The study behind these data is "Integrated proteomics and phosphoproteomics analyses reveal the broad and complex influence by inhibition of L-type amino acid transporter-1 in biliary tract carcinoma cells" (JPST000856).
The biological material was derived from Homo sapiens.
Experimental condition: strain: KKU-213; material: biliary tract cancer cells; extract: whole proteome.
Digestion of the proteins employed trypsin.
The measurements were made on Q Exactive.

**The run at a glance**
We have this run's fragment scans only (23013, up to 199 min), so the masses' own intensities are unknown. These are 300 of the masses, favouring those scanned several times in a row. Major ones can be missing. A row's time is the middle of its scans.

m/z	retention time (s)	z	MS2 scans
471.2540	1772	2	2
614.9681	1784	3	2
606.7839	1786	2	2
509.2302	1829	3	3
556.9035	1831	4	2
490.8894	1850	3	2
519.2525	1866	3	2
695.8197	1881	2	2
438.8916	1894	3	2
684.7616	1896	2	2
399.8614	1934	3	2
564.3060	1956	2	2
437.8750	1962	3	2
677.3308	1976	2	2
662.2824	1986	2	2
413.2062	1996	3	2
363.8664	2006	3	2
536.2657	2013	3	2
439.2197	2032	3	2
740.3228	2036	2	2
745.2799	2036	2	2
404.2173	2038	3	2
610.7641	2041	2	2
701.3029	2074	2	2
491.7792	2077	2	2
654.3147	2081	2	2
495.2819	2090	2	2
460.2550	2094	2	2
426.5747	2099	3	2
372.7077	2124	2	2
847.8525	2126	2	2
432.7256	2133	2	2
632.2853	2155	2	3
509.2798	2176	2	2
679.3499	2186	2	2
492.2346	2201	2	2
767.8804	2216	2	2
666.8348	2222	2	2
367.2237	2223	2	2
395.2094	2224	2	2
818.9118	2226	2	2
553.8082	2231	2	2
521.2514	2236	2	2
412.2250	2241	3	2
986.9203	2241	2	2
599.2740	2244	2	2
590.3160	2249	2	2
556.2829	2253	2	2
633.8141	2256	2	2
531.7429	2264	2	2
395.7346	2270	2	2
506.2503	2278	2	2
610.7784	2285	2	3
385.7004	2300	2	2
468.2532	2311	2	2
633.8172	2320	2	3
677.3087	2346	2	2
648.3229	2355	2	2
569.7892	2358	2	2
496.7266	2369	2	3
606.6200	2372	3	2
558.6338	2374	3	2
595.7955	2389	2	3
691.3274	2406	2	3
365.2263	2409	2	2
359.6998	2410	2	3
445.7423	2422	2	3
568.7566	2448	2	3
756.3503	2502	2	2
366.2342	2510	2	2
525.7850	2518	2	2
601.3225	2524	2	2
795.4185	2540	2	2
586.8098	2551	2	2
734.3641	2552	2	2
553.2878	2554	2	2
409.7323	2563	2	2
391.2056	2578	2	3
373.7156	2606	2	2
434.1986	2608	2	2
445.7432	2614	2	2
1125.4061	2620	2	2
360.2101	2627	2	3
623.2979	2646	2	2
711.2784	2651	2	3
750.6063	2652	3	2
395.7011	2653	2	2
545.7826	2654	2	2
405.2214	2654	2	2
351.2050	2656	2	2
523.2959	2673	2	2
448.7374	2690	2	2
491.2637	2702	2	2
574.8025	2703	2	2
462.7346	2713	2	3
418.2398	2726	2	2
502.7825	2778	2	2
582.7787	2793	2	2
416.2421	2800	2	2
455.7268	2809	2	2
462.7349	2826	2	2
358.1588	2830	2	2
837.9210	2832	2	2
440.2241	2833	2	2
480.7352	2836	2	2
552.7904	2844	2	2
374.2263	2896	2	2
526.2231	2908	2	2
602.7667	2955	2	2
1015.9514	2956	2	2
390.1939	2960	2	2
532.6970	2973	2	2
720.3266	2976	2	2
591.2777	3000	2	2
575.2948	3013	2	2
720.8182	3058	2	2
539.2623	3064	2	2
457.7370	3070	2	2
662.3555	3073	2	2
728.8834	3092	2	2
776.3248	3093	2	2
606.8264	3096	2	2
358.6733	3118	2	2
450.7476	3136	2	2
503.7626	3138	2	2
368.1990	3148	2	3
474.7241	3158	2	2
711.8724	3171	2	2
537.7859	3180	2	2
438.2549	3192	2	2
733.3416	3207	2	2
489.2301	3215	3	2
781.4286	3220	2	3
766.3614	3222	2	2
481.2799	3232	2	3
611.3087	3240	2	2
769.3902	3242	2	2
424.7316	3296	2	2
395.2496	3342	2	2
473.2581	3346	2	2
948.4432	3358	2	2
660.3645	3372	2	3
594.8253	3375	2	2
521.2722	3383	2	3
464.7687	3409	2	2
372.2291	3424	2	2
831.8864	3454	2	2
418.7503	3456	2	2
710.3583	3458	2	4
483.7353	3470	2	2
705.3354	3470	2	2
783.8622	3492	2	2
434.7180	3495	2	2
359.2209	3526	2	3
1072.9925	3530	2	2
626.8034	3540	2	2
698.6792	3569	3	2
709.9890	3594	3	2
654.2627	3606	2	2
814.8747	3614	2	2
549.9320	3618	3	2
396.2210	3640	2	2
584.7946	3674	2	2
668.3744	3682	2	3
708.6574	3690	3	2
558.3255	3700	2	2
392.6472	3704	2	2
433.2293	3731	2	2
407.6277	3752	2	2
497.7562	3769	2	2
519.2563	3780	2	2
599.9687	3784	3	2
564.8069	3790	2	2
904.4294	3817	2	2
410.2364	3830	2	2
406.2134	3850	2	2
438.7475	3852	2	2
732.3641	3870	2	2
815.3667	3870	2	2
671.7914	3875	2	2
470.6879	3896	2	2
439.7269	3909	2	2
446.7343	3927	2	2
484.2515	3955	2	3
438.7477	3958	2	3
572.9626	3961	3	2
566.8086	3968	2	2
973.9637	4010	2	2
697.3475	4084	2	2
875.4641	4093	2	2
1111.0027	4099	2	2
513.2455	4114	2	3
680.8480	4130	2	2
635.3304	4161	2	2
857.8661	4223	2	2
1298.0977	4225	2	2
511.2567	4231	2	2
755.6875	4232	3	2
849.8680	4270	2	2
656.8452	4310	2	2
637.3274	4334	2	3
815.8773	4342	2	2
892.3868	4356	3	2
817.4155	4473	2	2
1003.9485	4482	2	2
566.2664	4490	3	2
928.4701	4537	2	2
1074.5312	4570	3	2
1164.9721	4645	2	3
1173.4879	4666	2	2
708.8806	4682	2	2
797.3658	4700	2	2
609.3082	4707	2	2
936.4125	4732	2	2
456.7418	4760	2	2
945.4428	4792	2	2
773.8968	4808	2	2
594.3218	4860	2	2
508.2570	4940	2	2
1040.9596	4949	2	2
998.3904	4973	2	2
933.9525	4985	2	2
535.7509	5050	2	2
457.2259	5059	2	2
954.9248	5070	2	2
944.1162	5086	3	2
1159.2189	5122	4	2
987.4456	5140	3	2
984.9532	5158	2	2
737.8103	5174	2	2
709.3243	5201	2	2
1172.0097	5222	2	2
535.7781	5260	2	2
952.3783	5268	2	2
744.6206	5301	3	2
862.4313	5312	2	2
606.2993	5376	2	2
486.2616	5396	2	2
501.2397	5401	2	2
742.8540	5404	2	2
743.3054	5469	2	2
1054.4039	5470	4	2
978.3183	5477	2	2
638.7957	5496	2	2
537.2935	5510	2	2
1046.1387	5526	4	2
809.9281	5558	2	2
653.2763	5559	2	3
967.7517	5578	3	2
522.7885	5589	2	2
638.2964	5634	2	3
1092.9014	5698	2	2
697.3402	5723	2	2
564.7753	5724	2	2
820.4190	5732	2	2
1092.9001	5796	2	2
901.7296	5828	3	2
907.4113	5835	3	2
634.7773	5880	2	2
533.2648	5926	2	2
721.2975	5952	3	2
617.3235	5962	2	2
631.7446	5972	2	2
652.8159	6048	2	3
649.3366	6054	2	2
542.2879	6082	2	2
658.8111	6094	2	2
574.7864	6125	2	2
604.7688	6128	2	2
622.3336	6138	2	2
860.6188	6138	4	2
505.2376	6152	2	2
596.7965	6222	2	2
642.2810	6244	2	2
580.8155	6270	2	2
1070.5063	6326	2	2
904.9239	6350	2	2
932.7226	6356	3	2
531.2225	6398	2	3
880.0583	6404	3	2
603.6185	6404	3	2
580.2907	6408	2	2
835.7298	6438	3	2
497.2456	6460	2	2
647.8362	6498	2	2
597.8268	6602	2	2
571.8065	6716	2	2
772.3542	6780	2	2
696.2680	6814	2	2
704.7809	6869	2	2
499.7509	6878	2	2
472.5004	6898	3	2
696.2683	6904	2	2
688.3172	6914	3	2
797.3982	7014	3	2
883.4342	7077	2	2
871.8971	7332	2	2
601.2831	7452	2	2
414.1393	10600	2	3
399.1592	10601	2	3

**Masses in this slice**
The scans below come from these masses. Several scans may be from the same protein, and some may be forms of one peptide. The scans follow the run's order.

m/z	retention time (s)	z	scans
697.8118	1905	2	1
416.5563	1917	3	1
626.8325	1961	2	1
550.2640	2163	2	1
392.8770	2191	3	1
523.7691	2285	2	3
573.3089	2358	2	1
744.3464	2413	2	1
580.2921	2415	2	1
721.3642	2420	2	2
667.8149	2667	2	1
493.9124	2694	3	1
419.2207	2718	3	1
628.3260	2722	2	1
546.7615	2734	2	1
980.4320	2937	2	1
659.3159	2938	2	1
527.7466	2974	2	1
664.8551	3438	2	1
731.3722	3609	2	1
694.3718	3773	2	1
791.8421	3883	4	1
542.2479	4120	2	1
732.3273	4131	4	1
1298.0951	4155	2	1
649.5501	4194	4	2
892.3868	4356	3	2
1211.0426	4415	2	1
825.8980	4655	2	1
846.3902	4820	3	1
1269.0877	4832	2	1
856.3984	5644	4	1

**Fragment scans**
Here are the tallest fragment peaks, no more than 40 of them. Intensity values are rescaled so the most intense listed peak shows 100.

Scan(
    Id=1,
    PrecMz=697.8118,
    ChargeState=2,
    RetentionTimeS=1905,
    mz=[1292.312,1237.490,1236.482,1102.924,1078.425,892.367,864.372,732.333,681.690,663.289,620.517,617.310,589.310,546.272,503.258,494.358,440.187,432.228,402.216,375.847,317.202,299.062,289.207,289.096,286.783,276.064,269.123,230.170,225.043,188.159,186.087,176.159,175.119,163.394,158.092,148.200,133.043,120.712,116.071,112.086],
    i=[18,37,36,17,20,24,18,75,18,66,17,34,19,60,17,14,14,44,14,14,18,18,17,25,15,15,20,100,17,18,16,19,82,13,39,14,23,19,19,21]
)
Top candidate: (tmt)-SN(deam)NADC(cam)QAER (probable)
From: Tuftelin (TUFT1, Q9NNX1)
Matched peaks: 112.09 -> imm(R-17) | 133.04 -> imm(C(cam)) | 158.09 -> y1-17 | 175.12 -> y1 | 186.09 -> internal NA | 230.17 -> tag ion | 276.06 -> internal DC(cam) | 289.10 -> internal C(cam)Q | 289.21 -> a1 | 317.20 -> b1 | 432.23 -> b2 | 503.26 -> y4 | 546.27 -> b3 | 617.31 -> b4 | 663.29 -> y5 | 732.33 -> b5 | 864.37 -> a6 | 892.37 -> b6 | 1078.43 -> y9

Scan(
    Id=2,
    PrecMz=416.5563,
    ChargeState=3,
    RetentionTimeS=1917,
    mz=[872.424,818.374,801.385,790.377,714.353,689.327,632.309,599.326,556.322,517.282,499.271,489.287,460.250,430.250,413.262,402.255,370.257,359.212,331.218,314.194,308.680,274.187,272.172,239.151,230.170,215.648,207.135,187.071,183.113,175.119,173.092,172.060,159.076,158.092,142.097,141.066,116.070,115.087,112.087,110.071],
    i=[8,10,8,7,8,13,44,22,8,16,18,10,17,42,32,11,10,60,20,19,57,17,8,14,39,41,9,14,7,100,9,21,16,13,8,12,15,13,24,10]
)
Top candidate: (tmt)-EASDGEVRR (confident)
From: DnaJ homolog subfamily C member 9 (DNAJC9, Q8WXX5)
Matched peaks: 112.09 -> imm(R-17) | 141.07 -> internal AS-18 | 158.09 -> y1-17 | 159.08 -> internal AS | 175.12 -> y1 | 187.07 -> internal GE | 207.14 -> y3-17^2 | 215.65 -> y3^2 | 230.17 -> tag ion | 308.68 -> y5^2 | 314.19 -> y2-17 | 331.22 -> y2 | 359.21 -> b1 | 402.26 -> a2 | 413.26 -> y3-17 | 430.25 -> b2 | 489.29 -> a3 | 499.27 -> b3-18 | 517.28 -> b3 | 599.33 -> y5-17 | 632.31 -> b4 | 689.33 -> b5 | 714.35 -> y6-17 | 790.38 -> a6 | 801.39 -> y7-17 | 818.37 -> b6 | 872.42 -> y8-17

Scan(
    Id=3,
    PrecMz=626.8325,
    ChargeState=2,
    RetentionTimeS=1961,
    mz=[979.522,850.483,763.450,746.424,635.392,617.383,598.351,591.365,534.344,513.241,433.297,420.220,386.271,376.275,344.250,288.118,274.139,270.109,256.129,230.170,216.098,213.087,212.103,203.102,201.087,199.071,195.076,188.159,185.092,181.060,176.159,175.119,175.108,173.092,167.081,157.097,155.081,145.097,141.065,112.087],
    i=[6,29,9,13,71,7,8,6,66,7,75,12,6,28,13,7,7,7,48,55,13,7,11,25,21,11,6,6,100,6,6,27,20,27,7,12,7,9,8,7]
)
Top candidate: TTAESQTTGK(tmt) (confident)
From: Deoxynucleotidyltransferase terminal-interacting protein 2 (DNTTIP2, Q5QJE6)
Matched peaks: 145.10 -> internal TA-28 | 155.08 -> internal TA-18 | 173.09 -> internal TA | 175.11 -> a2 | 185.09 -> b2-18 | 201.09 -> internal AE | 203.10 -> b2 | 216.10 -> internal SQ | 230.17 -> tag ion | 256.13 -> b3-18 | 270.11 -> internal AES-18 | 274.14 -> b3 | 288.12 -> internal AES | 376.28 -> y1 | 433.30 -> y2 | 534.34 -> y3 | 617.38 -> y4-18 | 635.39 -> y4 | 746.42 -> y5-17 | 763.45 -> y5 | 850.48 -> y6 | 979.52 -> y7

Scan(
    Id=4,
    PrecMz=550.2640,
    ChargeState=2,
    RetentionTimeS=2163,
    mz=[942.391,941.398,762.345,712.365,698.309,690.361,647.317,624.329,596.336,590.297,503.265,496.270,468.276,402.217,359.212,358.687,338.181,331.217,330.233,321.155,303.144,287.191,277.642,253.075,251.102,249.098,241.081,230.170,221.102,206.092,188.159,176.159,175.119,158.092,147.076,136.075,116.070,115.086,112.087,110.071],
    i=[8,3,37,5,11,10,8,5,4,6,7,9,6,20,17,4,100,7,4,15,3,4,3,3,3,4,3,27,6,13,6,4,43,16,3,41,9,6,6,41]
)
Top candidate: (tmt)-GDTSGDYR (confident)
From: Annexin A7 (ANXA7, P20073) (or a close relative)
Matched peaks: 112.09 -> imm(R-17) | 136.08 -> imm(Y) | 158.09 -> y1-17 | 175.12 -> y1 | 230.17 -> tag ion | 287.19 -> b1 | 321.16 -> y2-17 | 338.18 -> y2 | 402.22 -> b2 | 503.27 -> b3 | 590.30 -> b4 | 647.32 -> b5 | 698.31 -> y6 | 762.35 -> b6

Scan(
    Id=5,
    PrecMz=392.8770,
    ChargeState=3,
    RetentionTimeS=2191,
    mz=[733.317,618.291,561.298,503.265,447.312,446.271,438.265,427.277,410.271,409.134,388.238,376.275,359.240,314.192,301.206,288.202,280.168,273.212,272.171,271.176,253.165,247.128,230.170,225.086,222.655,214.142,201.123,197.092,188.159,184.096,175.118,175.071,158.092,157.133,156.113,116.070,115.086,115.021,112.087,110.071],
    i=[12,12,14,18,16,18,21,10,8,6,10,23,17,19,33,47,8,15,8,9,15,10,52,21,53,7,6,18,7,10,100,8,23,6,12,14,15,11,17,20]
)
Top candidate: (tmt)-ASDDDLRR (confident)
From: Myotubularin (MTM1, Q13496)
Matched peaks: 112.09 -> imm(R-17) | 158.09 -> y1-17 | 175.12 -> y1 | 214.14 -> y3-17^2 | 222.66 -> y3^2 | 230.17 -> tag ion | 273.21 -> a1 | 280.17 -> y4^2 | 301.21 -> b1 | 314.19 -> y2-17 | 388.24 -> b2 | 427.28 -> y3-17 | 503.27 -> b3 | 618.29 -> b4 | 733.32 -> b5

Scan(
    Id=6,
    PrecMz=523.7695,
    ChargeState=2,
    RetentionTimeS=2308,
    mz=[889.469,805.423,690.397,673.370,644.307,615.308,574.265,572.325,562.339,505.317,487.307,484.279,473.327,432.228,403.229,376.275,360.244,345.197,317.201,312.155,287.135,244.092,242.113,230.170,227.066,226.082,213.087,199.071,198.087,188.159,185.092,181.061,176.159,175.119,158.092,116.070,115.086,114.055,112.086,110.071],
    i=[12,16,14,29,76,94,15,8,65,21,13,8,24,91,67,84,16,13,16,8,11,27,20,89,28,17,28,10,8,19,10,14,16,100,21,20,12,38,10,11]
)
Top candidate: (tmt)-SDPDVER (probable)
From: Prostaglandin E synthase (PTGES, O14684)
Matched peaks: 112.09 -> imm(R-17) | 158.09 -> y1-17 | 175.12 -> y1 | 230.17 -> tag ion | 287.14 -> y2-17 | 312.16 -> internal PDV | 317.20 -> b1 | 403.23 -> y3 | 432.23 -> b2 | 615.31 -> y5 | 644.31 -> b4

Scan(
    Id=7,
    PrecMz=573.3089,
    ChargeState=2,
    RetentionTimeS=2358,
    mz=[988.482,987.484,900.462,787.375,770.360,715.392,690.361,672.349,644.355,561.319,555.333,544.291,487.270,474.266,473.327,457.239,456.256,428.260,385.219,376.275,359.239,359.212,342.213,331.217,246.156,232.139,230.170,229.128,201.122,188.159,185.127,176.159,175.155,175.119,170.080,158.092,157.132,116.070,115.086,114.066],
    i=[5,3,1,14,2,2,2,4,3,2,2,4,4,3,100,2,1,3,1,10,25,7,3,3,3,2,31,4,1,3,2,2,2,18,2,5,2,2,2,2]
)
Top candidate: (tmt)-EQGQN(deam)LAR (confident)
From: Ras-related protein Rap-1A (RAP1A, P62834) (or a close relative)
Matched peaks: 158.09 -> y1-17 | 175.12 -> y1 | 229.13 -> y2-17 | 230.17 -> tag ion | 246.16 -> y2 | 331.22 -> a1 | 342.21 -> y3-17 | 359.21 -> b1 | 359.24 -> y3 | 456.26 -> y4-18 | 457.24 -> y4-17 | 474.27 -> y4 | 487.27 -> b2 | 544.29 -> b3 | 644.36 -> a4 | 672.35 -> b4 | 787.38 -> b5 | 900.46 -> b6

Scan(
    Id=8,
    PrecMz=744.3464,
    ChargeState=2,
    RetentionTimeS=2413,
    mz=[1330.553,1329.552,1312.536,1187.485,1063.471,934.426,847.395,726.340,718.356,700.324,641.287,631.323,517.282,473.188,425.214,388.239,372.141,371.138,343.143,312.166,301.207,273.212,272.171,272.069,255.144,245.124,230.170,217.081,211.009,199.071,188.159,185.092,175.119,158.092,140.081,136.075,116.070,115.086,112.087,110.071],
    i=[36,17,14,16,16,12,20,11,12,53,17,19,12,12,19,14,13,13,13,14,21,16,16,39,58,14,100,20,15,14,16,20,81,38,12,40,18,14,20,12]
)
Top candidate: (tmt)-ASENSESEYSR (confident)
From: Putative RNA polymerase II subunit B1 CTD phosphatase RPAP2 (RPAP2, Q8IXW5)
Matched peaks: 112.09 -> imm(R-17) | 136.08 -> imm(Y) | 158.09 -> y1-17 | 175.12 -> y1 | 230.17 -> tag ion | 245.12 -> y2-17 | 273.21 -> a1 | 301.21 -> b1 | 388.24 -> b2 | 425.21 -> y3 | 517.28 -> b3 | 631.32 -> b4 | 641.29 -> y5 | 718.36 -> b5 | 847.40 -> b6 | 934.43 -> b7 | 1063.47 -> b8 | 1187.49 -> y10

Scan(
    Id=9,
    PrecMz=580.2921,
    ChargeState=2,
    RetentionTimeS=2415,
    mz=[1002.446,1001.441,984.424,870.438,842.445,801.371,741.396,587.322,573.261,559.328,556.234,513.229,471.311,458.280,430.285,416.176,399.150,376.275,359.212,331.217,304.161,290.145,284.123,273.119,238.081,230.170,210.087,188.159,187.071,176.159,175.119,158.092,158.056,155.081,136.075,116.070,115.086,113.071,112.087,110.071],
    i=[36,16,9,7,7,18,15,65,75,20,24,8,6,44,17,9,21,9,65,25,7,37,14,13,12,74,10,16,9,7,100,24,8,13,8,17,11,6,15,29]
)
Top candidate: (tmt)-EVEPGEDR (confident)
From: N-alpha-acetyltransferase 30 (NAA30, Q147X3)
Matched peaks: 112.09 -> imm(R-17) | 155.08 -> internal PG | 158.09 -> y1-17 | 175.12 -> y1 | 187.07 -> internal GE | 230.17 -> tag ion | 273.12 -> y2-17 | 284.12 -> internal EPG | 290.15 -> y2 | 331.22 -> a1 | 359.21 -> b1 | 399.15 -> internal PGED | 430.29 -> a2 | 458.28 -> b2 | 556.23 -> y5-17 | 559.33 -> a3 | 573.26 -> y5 | 587.32 -> b3 | 741.40 -> b5 | 801.37 -> y7 | 842.45 -> a6 | 870.44 -> b6

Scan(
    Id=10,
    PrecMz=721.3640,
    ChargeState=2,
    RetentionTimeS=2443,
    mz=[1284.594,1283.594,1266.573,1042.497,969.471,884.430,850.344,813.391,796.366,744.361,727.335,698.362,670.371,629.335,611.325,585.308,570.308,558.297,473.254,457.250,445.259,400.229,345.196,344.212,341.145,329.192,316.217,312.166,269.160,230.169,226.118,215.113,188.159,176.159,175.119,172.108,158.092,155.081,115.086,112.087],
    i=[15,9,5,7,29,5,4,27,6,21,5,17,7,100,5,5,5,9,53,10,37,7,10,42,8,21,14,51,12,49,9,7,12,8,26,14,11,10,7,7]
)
Top candidate: (tmt)-NEPQN(deam)ATGAPGR (confident)
From: Ras-related protein Rab-5C (RAB5C, P51148)
Matched peaks: 112.09 -> imm(R-17) | 155.08 -> internal PG | 158.09 -> y1-17 | 175.12 -> y1 | 215.11 -> y2-17 | 226.12 -> internal PQ | 230.17 -> tag ion | 312.17 -> y3-17 | 316.22 -> a1 | 329.19 -> y3 | 341.15 -> internal PQN(deam) | 344.21 -> b1 | 400.23 -> y4 | 445.26 -> a2 | 457.25 -> y5 | 473.25 -> b2 | 558.30 -> y6 | 570.31 -> b3 | 611.33 -> y7-18 | 629.34 -> y7 | 670.37 -> a4 | 698.36 -> b4 | 727.34 -> y8-17 | 744.36 -> y8 | 796.37 -> b5-17 | 813.39 -> b5 | 884.43 -> b6 | 969.47 -> y10 | 1042.50 -> b8

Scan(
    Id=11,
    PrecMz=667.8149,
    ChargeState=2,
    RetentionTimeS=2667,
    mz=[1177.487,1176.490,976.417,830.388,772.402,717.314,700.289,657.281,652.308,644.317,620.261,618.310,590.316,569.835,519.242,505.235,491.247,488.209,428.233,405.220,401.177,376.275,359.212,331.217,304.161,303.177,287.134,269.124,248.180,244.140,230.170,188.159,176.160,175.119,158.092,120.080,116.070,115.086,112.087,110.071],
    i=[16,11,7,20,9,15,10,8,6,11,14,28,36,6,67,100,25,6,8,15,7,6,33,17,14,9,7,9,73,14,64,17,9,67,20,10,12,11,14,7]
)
Top candidate: (tmt)-EC(cam)VPN(deam)SNER (confident)
From: Serotransferrin (TF, Q29443, Bos taurus), a common contaminant
Matched peaks: 112.09 -> imm(R-17) | 158.09 -> y1-17 | 175.12 -> y1 | 230.17 -> tag ion | 287.13 -> y2-17 | 304.16 -> y2 | 331.22 -> a1 | 359.21 -> b1 | 401.18 -> y3-17 | 488.21 -> y4-17 | 491.25 -> a2 | 505.24 -> y4 | 519.24 -> b2 | 590.32 -> a3 | 618.31 -> b3 | 620.26 -> y5 | 700.29 -> y6-17 | 717.31 -> y6 | 830.39 -> b5 | 976.42 -> y8

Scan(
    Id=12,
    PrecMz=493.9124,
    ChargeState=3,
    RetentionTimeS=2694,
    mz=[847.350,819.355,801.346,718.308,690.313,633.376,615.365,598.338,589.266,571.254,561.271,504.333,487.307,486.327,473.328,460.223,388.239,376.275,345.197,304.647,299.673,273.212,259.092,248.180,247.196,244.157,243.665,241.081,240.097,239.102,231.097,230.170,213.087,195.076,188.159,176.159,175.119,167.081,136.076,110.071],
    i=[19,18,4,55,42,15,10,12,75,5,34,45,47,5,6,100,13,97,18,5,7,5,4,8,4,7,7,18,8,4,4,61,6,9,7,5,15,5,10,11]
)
Top candidate: (tmt)-DDEEEEQK(tmt) (confident)
From: Beta-catenin-like protein 1 (CTNNBL1, Q8WYA6)
Matched peaks: 230.17 -> tag ion | 231.10 -> internal EE-28 | 241.08 -> internal EE-18 | 244.16 -> y2-17^2 | 259.09 -> internal EE | 345.20 -> b1 | 376.28 -> y1 | 460.22 -> b2 | 487.31 -> y2-17 | 504.33 -> y2 | 561.27 -> a3 | 571.25 -> b3-18 | 589.27 -> b3 | 615.37 -> y3-18 | 633.38 -> y3 | 690.31 -> a4 | 718.31 -> b4 | 819.36 -> a5 | 847.35 -> b5

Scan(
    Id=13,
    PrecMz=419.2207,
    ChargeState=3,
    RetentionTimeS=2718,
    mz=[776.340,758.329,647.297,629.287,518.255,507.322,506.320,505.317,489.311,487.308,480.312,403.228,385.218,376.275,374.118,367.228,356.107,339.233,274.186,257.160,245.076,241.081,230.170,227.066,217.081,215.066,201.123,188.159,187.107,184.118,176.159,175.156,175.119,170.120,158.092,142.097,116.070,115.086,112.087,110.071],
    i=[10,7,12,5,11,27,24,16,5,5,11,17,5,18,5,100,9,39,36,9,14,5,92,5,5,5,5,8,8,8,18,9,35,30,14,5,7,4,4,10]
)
Top candidate: (tmt)-HIEEDEVR (confident)
From: Syntaxin-3 (STX3, Q13277)
Matched peaks: 110.07 -> imm(H) | 112.09 -> imm(R-17) | 158.09 -> y1-17 | 175.12 -> y1 | 184.12 -> b1^2 | 217.08 -> internal ED-28 | 227.07 -> internal ED-18 | 230.17 -> tag ion | 245.08 -> internal ED | 257.16 -> y2-17 | 274.19 -> y2 | 339.23 -> a1 | 356.11 -> internal EED-18 | 367.23 -> b1 | 374.12 -> internal EED | 385.22 -> y3-18 | 403.23 -> y3 | 480.31 -> b2 | 518.26 -> y4 | 629.29 -> y5-18 | 647.30 -> y5 | 758.33 -> y6-18 | 776.34 -> y6

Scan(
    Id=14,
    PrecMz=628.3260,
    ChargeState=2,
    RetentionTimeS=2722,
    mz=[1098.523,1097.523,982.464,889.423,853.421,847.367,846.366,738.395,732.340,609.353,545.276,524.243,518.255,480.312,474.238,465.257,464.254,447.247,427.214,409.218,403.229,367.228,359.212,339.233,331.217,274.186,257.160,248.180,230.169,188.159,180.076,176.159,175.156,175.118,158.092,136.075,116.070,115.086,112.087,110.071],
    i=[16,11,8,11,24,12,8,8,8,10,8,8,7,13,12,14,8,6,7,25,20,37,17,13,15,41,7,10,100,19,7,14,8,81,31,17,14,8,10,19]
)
Same neutral mass as scan 13, in a different charge state and at about the same time. The peaks in common include scan 13's b1, b2, y1, y2, y3 and y4.
Top candidate: (tmt)-HIEEDEVR (confident)
From: Syntaxin-3 (STX3, Q13277)
Matched peaks: 110.07 -> imm(H) | 112.09 -> imm(R-17) | 158.09 -> y1-17 | 175.12 -> y1 | 230.17 -> tag ion | 257.16 -> y2-17 | 274.19 -> y2 | 339.23 -> a1 | 367.23 -> b1 | 403.23 -> y3 | 427.21 -> b5^2 | 480.31 -> b2 | 518.26 -> y4 | 609.35 -> b3 | 738.40 -> b4 | 853.42 -> b5 | 889.42 -> y7 | 982.46 -> b6

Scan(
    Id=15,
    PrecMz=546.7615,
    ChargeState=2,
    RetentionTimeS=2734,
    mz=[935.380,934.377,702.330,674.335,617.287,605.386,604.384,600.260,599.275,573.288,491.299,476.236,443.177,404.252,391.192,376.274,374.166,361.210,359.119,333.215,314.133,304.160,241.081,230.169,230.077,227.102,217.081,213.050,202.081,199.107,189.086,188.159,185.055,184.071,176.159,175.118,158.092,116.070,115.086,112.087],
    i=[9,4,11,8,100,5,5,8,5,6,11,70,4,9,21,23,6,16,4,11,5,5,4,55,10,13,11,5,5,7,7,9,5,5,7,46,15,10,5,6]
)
Top candidate: (tmt)-MDPESER (confident)
From: Pre-B-cell leukemia transcription factor-interacting protein 1 (PBXIP1, Q96AQ6)
Matched peaks: 112.09 -> imm(R-17) | 158.09 -> y1-17 | 175.12 -> y1 | 189.09 -> internal ES-28 | 199.11 -> internal PE-28 | 217.08 -> internal ES | 227.10 -> internal PE | 230.17 -> tag ion | 304.16 -> y2 | 314.13 -> internal PES | 333.22 -> a1 | 361.21 -> b1 | 374.17 -> y3-17 | 391.19 -> y3 | 443.18 -> internal PESE | 476.24 -> b2 | 573.29 -> b3 | 599.28 -> y5-18 | 600.26 -> y5-17 | 617.29 -> y5 | 674.34 -> a4 | 702.33 -> b4

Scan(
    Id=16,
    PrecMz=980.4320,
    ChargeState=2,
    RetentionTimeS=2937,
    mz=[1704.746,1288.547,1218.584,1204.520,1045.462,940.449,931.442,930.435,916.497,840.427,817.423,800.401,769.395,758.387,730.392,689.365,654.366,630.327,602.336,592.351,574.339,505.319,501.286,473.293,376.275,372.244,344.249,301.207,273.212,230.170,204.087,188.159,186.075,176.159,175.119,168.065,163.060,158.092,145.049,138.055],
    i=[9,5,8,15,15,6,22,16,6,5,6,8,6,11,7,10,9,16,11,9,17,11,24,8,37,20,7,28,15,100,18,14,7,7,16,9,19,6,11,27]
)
Top candidate: (tmt)-AAEEQGDDQDS(ph)EK(tmt) (confident)
From: Heterogeneous nuclear ribonucleoprotein U-like protein 2 (HNRNPUL2, Q1KMD3)
Matched peaks: 230.17 -> tag ion | 273.21 -> a1 | 301.21 -> b1 | 344.25 -> a2 | 372.24 -> b2 | 376.28 -> y1 | 473.29 -> a3 | 501.29 -> b3 | 505.32 -> y2 | 574.34 -> y3-98 | 602.34 -> a4 | 630.33 -> b4 | 689.37 -> y4-98 | 730.39 -> a5 | 758.39 -> b5 | 817.42 -> y5-98 | 930.44 -> b7 | 931.44 -> precursor-98^2 | 1045.46 -> b8 | 1288.55 -> b10

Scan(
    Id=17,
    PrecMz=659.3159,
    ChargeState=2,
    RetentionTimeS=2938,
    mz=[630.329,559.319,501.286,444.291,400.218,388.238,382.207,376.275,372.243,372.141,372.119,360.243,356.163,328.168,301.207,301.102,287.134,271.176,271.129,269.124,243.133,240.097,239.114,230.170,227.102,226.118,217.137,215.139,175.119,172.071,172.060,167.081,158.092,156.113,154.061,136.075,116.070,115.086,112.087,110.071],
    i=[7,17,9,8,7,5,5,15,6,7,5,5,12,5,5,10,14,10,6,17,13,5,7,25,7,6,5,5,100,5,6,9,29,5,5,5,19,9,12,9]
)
Top candidate: unassigned

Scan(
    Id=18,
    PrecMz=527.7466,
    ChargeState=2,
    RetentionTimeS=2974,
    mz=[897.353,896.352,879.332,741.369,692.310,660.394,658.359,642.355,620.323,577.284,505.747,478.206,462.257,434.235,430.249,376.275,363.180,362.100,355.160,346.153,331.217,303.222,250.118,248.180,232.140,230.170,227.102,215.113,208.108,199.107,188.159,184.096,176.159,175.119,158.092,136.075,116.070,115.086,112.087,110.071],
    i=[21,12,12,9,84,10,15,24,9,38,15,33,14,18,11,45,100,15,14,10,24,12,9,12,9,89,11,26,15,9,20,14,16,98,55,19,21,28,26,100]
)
Top candidate: (tmt)-TMDDMGR (confident)
From: Amine oxidase [flavin-containing] B (MAOB, P27338)
Matched peaks: 112.09 -> imm(R-17) | 158.09 -> y1-17 | 175.12 -> y1 | 215.11 -> y2-17 | 230.17 -> tag ion | 232.14 -> y2 | 303.22 -> a1 | 331.22 -> b1 | 346.15 -> y3-17 | 362.10 -> internal MDD | 363.18 -> y3 | 462.26 -> b2 | 478.21 -> y4 | 577.28 -> b3 | 692.31 -> b4

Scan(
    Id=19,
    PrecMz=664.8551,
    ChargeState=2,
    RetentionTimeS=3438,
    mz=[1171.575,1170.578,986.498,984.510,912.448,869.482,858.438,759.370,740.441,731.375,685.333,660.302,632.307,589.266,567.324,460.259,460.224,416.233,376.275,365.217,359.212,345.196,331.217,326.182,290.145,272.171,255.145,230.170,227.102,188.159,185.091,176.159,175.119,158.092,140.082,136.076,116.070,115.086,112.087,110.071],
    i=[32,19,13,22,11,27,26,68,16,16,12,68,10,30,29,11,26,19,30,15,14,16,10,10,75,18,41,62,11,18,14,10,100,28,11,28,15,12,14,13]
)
Top candidate: (tmt)-DDEAVVQAPR (confident)
From: Nuclear pore complex protein Nup214 (NUP214, P35658)
Matched peaks: 112.09 -> imm(R-17) | 158.09 -> y1-17 | 175.12 -> y1 | 230.17 -> tag ion | 255.15 -> y2-17 | 272.17 -> y2 | 326.18 -> y3-17 | 345.20 -> b1 | 460.22 -> b2 | 589.27 -> b3 | 632.31 -> a4 | 660.30 -> b4 | 731.38 -> a5 | 740.44 -> y7 | 759.37 -> b5 | 858.44 -> b6 | 869.48 -> y8 | 984.51 -> y9 | 986.50 -> b7

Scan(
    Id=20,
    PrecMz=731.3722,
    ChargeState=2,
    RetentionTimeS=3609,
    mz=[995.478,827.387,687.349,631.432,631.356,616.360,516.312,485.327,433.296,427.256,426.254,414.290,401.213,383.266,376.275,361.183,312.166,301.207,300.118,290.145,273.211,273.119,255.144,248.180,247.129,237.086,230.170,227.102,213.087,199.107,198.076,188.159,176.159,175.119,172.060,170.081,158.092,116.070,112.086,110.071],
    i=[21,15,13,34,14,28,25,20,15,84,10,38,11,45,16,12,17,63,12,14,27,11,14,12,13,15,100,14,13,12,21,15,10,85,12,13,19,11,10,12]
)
Top candidate: (tmt)-AQQ(deam)ELEEQTR (unlikely) or (tmt)-AQ(deam)QELEEQTR (unlikely)
From: Moesin (MSN, P26038), if the peptide is right
Matched peaks for the first candidate: 112.09 -> imm(R-17) | 158.09 -> y1-17 | 175.12 -> y1 | 230.17 -> tag ion | 273.21 -> a1 | 301.21 -> b1 | 687.35 -> b4

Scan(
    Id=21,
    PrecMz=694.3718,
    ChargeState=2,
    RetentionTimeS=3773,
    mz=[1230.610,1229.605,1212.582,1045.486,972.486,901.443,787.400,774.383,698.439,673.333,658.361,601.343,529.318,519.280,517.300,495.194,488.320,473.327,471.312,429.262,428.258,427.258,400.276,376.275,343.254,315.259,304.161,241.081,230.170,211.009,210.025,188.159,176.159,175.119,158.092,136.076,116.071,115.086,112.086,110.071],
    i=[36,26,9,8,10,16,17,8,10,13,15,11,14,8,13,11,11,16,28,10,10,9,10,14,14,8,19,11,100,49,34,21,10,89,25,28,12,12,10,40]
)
Top candidate: (tmt)-GLEEENAQLR (probable) or (tmt)-LGEEENAQLR (unlikely)
From: Pre-B-cell leukemia transcription factor-interacting protein 1 (PBXIP1, Q96AQ6)
Matched peaks for the first candidate: 112.09 -> imm(R-17) | 158.09 -> y1-17 | 175.12 -> y1 | 230.17 -> tag ion | 400.28 -> b2 | 529.32 -> b3 | 601.34 -> y5 | 658.36 -> b4 | 787.40 -> b5 | 901.44 -> b6 | 972.49 -> b7

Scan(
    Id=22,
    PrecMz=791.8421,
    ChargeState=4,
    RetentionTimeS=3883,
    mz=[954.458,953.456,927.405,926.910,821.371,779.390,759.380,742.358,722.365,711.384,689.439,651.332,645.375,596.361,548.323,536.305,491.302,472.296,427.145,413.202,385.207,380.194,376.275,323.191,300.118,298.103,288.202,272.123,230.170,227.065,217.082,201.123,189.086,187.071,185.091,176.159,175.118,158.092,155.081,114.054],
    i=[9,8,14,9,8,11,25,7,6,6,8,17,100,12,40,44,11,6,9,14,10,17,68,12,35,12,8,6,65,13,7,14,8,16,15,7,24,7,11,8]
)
Top candidate: (tmt)-REEDEPEERSGDET(ph)PGS(ph)EVPGDK(tmt) via the M+2 peak (unlikely) or (tmt)-REEDEPEERS(ph)GDET(ph)PGSEVPGDK(tmt) via the M+2 peak (unlikely) or (tmt)-REEDEPEERS(ph)GDETPGS(ph)EVPGDK(tmt) via the M+2 peak (unlikely)
From: Heterogeneous nuclear ribonucleoprotein U-like protein 2 (HNRNPUL2, Q1KMD3), if the peptide is right
Matched peaks for the first candidate: 230.17 -> tag ion | 323.19 -> y4^2 | 376.28 -> y1 | 380.19 -> b4^2 | 491.30 -> y2 | 548.32 -> y3 | 645.38 -> y4 | 742.36 -> b4-17 | 759.38 -> b4

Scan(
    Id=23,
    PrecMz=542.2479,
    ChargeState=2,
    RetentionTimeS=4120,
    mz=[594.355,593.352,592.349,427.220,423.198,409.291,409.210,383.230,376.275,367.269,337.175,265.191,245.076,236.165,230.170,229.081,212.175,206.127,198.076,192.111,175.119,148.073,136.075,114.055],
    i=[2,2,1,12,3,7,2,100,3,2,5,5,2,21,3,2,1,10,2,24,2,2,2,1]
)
Top candidate: unidentified

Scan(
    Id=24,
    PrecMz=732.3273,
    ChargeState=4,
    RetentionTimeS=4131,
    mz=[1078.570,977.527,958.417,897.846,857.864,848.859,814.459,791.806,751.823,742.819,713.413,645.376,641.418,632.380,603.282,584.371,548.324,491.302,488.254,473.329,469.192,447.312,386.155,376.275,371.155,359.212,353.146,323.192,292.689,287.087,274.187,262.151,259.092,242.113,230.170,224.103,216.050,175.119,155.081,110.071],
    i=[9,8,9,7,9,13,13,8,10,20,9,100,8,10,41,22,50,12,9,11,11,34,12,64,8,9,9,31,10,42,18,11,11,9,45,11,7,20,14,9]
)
Top candidate: (tmt)-EEDEPEERS(ph)GDETPGSEVPGDK(tmt) (likely) or (tmt)-EEDEPEERSGDET(ph)PGSEVPGDK(tmt) (unlikely)
From: Heterogeneous nuclear ribonucleoprotein U-like protein 2 (HNRNPUL2, Q1KMD3)
Matched peaks for the first candidate: 155.08 -> internal PG | 224.10 -> internal PGS-18 | 230.17 -> tag ion | 242.11 -> internal PGS | 259.09 -> internal EE | 323.19 -> y4^2 | 359.21 -> b1 | 371.16 -> internal PGSE | 376.28 -> y1 | 488.25 -> b2 | 491.30 -> y2 | 548.32 -> y3 | 603.28 -> b3 | 645.38 -> y4 | 742.82 -> b11-98^2 | 791.81 -> b11^2 | 857.86 -> b13-98^2 | 897.85 -> b13-18^2 | 958.42 -> b6

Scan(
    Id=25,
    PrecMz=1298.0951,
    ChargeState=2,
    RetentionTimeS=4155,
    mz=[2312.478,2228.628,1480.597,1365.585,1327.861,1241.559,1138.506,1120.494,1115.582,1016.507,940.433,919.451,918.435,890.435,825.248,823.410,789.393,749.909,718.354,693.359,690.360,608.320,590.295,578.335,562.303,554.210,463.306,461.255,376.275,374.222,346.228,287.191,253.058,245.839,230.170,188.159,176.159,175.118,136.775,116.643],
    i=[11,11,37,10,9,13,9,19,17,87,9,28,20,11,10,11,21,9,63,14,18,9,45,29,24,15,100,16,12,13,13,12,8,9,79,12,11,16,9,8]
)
Top candidate: (tmt)-GSSEQAESDNMDVPPEDDSK(tmt) (confident)
From: Interleukin enhancer-binding factor 3 (ILF3, Q12906)
Matched peaks: 230.17 -> tag ion | 287.19 -> b1 | 346.23 -> a2 | 374.22 -> b2 | 376.28 -> y1 | 461.26 -> b3 | 463.31 -> y2 | 554.21 -> internal PPEDD | 562.30 -> a4 | 578.34 -> y3 | 590.30 -> b4 | 690.36 -> a5 | 693.36 -> y4 | 718.35 -> b5 | 789.39 -> b6 | 890.44 -> a7 | 918.44 -> b7 | 919.45 -> y6 | 1016.51 -> y7 | 1115.58 -> y8 | 1120.49 -> b9 | 1365.59 -> b11 | 1480.60 -> b12

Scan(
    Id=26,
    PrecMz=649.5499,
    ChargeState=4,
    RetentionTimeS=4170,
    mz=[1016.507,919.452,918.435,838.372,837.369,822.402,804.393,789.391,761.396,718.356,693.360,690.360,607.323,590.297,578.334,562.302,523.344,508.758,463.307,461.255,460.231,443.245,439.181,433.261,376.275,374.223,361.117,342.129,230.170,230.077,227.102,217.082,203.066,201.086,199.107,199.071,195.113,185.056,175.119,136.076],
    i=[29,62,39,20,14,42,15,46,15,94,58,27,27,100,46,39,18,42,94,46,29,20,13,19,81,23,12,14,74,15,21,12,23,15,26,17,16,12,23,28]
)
Same neutral mass as scan 25, at another charge and at about the same time. The peaks in common include scan 25's b6, b7, y1, y2, y3, y4, y6 and y7.
Top candidate: (tmt)-GSSEQAESDNMDVPPEDDSK(tmt) (confident)
From: Interleukin enhancer-binding factor 3 (ILF3, Q12906)
Matched peaks: 185.06 -> internal SD-18 | 195.11 -> internal PP | 199.07 -> internal SE-18 | 199.11 -> internal PE-28 | 201.09 -> internal AE | 203.07 -> internal SD | 217.08 -> internal SE | 227.10 -> internal PE | 230.08 -> internal DN | 230.17 -> tag ion | 342.13 -> internal PED | 361.12 -> internal DNM | 374.22 -> b2 | 376.28 -> y1 | 433.26 -> a3 | 439.18 -> internal PPED | 443.25 -> b3-18 | 460.23 -> y6^2 | 461.26 -> b3 | 463.31 -> y2 | 508.76 -> y7^2 | 562.30 -> a4 | 578.33 -> y3 | 590.30 -> b4 | 690.36 -> a5 | 693.36 -> y4 | 718.36 -> b5 | 761.40 -> a6 | 789.39 -> b6 | 804.39 -> y5-18 | 822.40 -> y5 | 918.44 -> b7 | 919.45 -> y6 | 1016.51 -> y7

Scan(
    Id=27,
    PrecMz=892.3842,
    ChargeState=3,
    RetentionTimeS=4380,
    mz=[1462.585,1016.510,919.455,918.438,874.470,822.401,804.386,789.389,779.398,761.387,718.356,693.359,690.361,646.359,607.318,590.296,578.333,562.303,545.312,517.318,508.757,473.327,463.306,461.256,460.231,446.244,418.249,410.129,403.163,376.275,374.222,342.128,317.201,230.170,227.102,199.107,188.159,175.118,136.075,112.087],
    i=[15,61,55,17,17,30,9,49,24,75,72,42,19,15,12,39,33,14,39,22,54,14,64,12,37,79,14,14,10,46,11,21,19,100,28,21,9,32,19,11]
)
Against scan 25, this peptide measures about 79.96 Da heavier. Recurring here: scan 25's b6, b7, y1, y2, y3, y4, y6 and y7.
Top candidate: (tmt)-GSSEQAES(ph)DNMDVPPEDDSK(tmt) (confident)
From: Interleukin enhancer-binding factor 3 (ILF3, Q12906)
Matched peaks: 199.11 -> internal PE-28 | 227.10 -> internal PE | 230.17 -> tag ion | 342.13 -> internal PED | 374.22 -> b2 | 376.28 -> y1 | 460.23 -> y6^2 | 461.26 -> b3 | 463.31 -> y2 | 508.76 -> y7^2 | 562.30 -> a4 | 578.33 -> y3 | 590.30 -> b4 | 690.36 -> a5 | 693.36 -> y4 | 718.36 -> b5 | 789.39 -> b6 | 804.39 -> y5-18 | 822.40 -> y5 | 918.44 -> b7 | 919.46 -> y6 | 1016.51 -> y7 | 1462.59 -> b12-98

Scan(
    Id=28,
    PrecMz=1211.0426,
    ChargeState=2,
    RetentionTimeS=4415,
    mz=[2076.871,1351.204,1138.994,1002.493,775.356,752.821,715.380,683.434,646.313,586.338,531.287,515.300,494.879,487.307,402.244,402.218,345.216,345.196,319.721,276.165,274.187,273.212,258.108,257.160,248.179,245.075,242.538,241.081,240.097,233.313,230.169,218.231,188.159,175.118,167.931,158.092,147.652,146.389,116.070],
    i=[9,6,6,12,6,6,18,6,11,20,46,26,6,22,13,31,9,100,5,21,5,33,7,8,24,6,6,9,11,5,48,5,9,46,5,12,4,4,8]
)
Top candidate: (tmt)-N(deam)GLAEGTEQEEEEEDEQVR (confident)
From: N-alpha-acetyltransferase 30 (NAA30, Q147X3)
Matched peaks: 158.09 -> y1-17 | 175.12 -> y1 | 230.17 -> tag ion | 240.10 -> internal EQ-18 | 245.08 -> internal ED | 257.16 -> y2-17 | 258.11 -> internal EQ | 274.19 -> y2 | 345.20 -> b1 | 402.22 -> b2 | 402.24 -> y3 | 487.31 -> a3 | 515.30 -> b3 | 531.29 -> y4 | 586.34 -> b4 | 646.31 -> y5 | 715.38 -> b5 | 775.36 -> y6 | 1002.49 -> b8 | 2076.87 -> y18

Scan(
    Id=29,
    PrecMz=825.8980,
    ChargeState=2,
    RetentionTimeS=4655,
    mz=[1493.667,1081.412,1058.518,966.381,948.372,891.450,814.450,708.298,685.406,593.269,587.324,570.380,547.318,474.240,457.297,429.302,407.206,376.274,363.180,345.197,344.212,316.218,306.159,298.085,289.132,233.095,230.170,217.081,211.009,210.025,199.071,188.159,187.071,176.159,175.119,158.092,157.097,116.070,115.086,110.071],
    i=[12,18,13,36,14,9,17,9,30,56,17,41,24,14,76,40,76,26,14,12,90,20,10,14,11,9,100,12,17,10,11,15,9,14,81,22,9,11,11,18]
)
Top candidate: (tmt)-NIIN(deam)EEDADTMR (confident)
From: Remodeling and spacing factor 1 (RSF1, Q96T23)
Matched peaks: 158.09 -> y1-17 | 175.12 -> y1 | 187.07 -> internal DA | 199.07 -> internal DT-18 | 217.08 -> internal DT | 230.17 -> tag ion | 233.10 -> internal TM | 289.13 -> y2-17 | 306.16 -> y2 | 316.22 -> a1 | 344.21 -> b1 | 407.21 -> y3 | 429.30 -> a2 | 457.30 -> b2 | 570.38 -> b3 | 593.27 -> y5 | 685.41 -> b4 | 708.30 -> y6 | 814.45 -> b5 | 948.37 -> y8-18 | 966.38 -> y8 | 1058.52 -> b7 | 1081.41 -> y9

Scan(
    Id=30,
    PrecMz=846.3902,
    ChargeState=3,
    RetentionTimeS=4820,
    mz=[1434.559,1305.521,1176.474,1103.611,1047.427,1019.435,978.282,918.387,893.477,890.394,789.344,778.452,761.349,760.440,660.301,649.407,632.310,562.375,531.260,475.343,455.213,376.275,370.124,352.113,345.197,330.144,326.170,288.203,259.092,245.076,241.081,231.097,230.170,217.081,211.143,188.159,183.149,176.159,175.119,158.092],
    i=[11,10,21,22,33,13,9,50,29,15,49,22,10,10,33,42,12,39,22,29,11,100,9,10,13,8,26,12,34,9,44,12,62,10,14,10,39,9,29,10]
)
Top candidate: (tmt)-DGEEEEEEEEPLDESSVK(tmt) (confident)
From: Beta-catenin-like protein 1 (CTNNBL1, Q8WYA6)
Matched peaks: 183.15 -> internal PL-28 | 211.14 -> internal PL | 217.08 -> internal ES | 230.17 -> tag ion | 231.10 -> internal EE-28 | 241.08 -> internal EE-18 | 245.08 -> internal DE | 259.09 -> internal EE | 326.17 -> internal PLD | 345.20 -> b1 | 376.28 -> y1 | 455.21 -> internal EPLD | 475.34 -> y2 | 531.26 -> b3 | 562.38 -> y3 | 632.31 -> a4 | 649.41 -> y4 | 660.30 -> b4 | 760.44 -> y5-18 | 761.35 -> a5 | 778.45 -> y5 | 789.34 -> b5 | 890.39 -> a6 | 893.48 -> y6 | 918.39 -> b6 | 1019.44 -> a7 | 1047.43 -> b7 | 1103.61 -> y8 | 1176.47 -> b8 | 1305.52 -> b9 | 1434.56 -> b10

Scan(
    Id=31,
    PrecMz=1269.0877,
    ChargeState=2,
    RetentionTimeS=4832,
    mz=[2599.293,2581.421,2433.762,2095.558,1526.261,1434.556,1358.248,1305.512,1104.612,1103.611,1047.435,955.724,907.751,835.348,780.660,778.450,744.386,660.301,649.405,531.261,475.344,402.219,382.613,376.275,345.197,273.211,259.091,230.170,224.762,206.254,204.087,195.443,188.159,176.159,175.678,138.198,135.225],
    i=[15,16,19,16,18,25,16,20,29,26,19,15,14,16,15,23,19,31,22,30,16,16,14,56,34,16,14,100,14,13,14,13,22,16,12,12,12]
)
Same neutral mass as scan 30, at another charge and at about the same time. Shared peaks include that scan's b7, b9, b10, y1, y2, y4, y5 and y8.
Top candidate: (tmt)-DGEEEEEEEEPLDESSVK(tmt) (confident)
From: Beta-catenin-like protein 1 (CTNNBL1, Q8WYA6)
Matched peaks: 230.17 -> tag ion | 345.20 -> b1 | 376.28 -> y1 | 402.22 -> b2 | 475.34 -> y2 | 531.26 -> b3 | 649.41 -> y4 | 660.30 -> b4 | 778.45 -> y5 | 1047.44 -> b7 | 1103.61 -> y8 | 1104.61 -> y8 iso1 | 1305.51 -> b9 | 1434.56 -> b10

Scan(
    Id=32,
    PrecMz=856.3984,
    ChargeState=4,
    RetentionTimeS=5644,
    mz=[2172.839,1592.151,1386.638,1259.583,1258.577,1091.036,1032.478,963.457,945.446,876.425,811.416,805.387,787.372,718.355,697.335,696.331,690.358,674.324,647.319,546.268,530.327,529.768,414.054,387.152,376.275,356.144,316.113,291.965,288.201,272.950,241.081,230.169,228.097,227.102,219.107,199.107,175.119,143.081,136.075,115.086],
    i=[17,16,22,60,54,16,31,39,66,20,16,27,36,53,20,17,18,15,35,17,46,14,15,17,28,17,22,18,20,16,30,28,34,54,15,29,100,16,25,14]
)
Top candidate: (tmt)-DNSTASASLASNGTSGGQEAGAPEEEEDELLR via the M+1 peak (likely) or (tmt)-DNSTASASLASN(deam)GTSGGQEAGAPEEEEDELLR (unlikely)
From: Remodeling and spacing factor 1 (RSF1, Q96T23)
Matched peaks for the first candidate: 175.12 -> y1 | 199.11 -> internal PE-28 | 227.10 -> internal PE | 230.17 -> tag ion | 288.20 -> y2 | 356.14 -> internal PEE | 530.33 -> y4 | 546.27 -> b3 | 647.32 -> b4 | 690.36 -> a5 | 718.36 -> b5 | 787.37 -> b6-18 | 805.39 -> b6 | 876.43 -> b7 | 945.45 -> b8-18 | 963.46 -> b8 | 1032.48 -> y8 | 1258.58 -> y10 | 1259.58 -> y10 iso1 | 1386.64 -> y12

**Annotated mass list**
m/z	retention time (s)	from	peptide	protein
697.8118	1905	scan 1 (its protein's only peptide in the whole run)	(tmt)-SN(deam)NADC(cam)QAER	TUFT1 (rests on one peptide)
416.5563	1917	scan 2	(tmt)-EASDGEVRR	DNAJC9
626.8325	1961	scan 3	TTAESQTTGK(tmt)	DNTTIP2
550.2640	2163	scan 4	(tmt)-GDTSGDYR	ANXA7 (or a close relative)
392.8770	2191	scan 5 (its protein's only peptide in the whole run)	(tmt)-ASDDDLRR	MTM1 (rests on one peptide)
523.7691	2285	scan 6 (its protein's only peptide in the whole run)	(tmt)-SDPDVER	PTGES (rests on one peptide)
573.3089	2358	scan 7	(tmt)-EQGQN(deam)LAR	RAP1A (or a close relative)
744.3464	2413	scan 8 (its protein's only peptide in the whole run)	(tmt)-ASENSESEYSR	RPAP2 (rests on one peptide)
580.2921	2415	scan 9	(tmt)-EVEPGEDR	NAA30
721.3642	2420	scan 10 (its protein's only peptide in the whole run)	(tmt)-NEPQN(deam)ATGAPGR	RAB5C (rests on one peptide)
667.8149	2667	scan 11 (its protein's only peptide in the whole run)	(tmt)-EC(cam)VPN(deam)SNER	TF of Bos taurus, a contaminant (rests on one peptide)
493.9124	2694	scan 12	(tmt)-DDEEEEQK(tmt)	CTNNBL1
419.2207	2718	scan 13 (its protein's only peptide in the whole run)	(tmt)-HIEEDEVR	STX3 (rests on one peptide)
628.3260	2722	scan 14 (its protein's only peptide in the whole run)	(tmt)-HIEEDEVR	STX3 (rests on one peptide)
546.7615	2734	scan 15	(tmt)-MDPESER	PBXIP1
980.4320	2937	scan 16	(tmt)-AAEEQGDDQDS(ph)EK(tmt)	HNRNPUL2
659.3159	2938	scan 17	not assigned	-
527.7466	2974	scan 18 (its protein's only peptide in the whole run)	(tmt)-TMDDMGR	MAOB (rests on one peptide)
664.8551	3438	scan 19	(tmt)-DDEAVVQAPR	NUP214
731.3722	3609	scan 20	(tmt)-AQQ(deam)ELEEQTR (only a guess)	MSN, if the peptide is right
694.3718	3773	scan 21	(tmt)-GLEEENAQLR	PBXIP1
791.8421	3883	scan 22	(tmt)-REEDEPEERSGDET(ph)PGS(ph)EVPGDK(tmt) via the M+2 peak (only a guess)	HNRNPUL2, if the peptide is right
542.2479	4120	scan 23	not assigned	-
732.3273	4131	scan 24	(tmt)-EEDEPEERS(ph)GDETPGSEVPGDK(tmt) (site uncertain)	HNRNPUL2
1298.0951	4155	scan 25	(tmt)-GSSEQAESDNMDVPPEDDSK(tmt)	ILF3
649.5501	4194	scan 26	(tmt)-GSSEQAESDNMDVPPEDDSK(tmt)	ILF3
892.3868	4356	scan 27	(tmt)-GSSEQAES(ph)DNMDVPPEDDSK(tmt)	ILF3
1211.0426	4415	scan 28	(tmt)-N(deam)GLAEGTEQEEEEEDEQVR	NAA30
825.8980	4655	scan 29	(tmt)-NIIN(deam)EEDADTMR	RSF1
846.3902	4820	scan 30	(tmt)-DGEEEEEEEEPLDESSVK(tmt)	CTNNBL1
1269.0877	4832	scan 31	(tmt)-DGEEEEEEEEPLDESSVK(tmt)	CTNNBL1
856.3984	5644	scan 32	(tmt)-DNSTASASLASNGTSGGQEAGAPEEEEDELLR via the M+1 peak (uncertain)	RSF1

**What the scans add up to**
- Scans 9 and 28: 2 peptides of N-alpha-acetyltransferase 30 (NAA30, Q147X3). These scans cover residues 167-185 and 204-211 of its 362 residues.
- Scans 12, 30 and 31: 2 peptides of Beta-catenin-like protein 1 (CTNNBL1, Q8WYA6). These scans cover residues 20-27 and 66-83 of its 563 residues.
- Scans 15 and 21: 2 peptides of Pre-B-cell leukemia transcription factor-interacting protein 1 (PBXIP1, Q96AQ6). These scans cover residues 30-36 and 305-314 of its 731 residues.
- Scans 16 and 24: 2 peptides of Heterogeneous nuclear ribonucleoprotein U-like protein 2 (HNRNPUL2, Q1KMD3). These scans cover residues 153-187 of its 747 residues. Scan 22 may belong here too.
- Scans 29 and 32: 2 peptides of Remodeling and spacing factor 1 (RSF1, Q96T23). These scans cover residues 139-150 and 1396-1427 of its 1441 residues.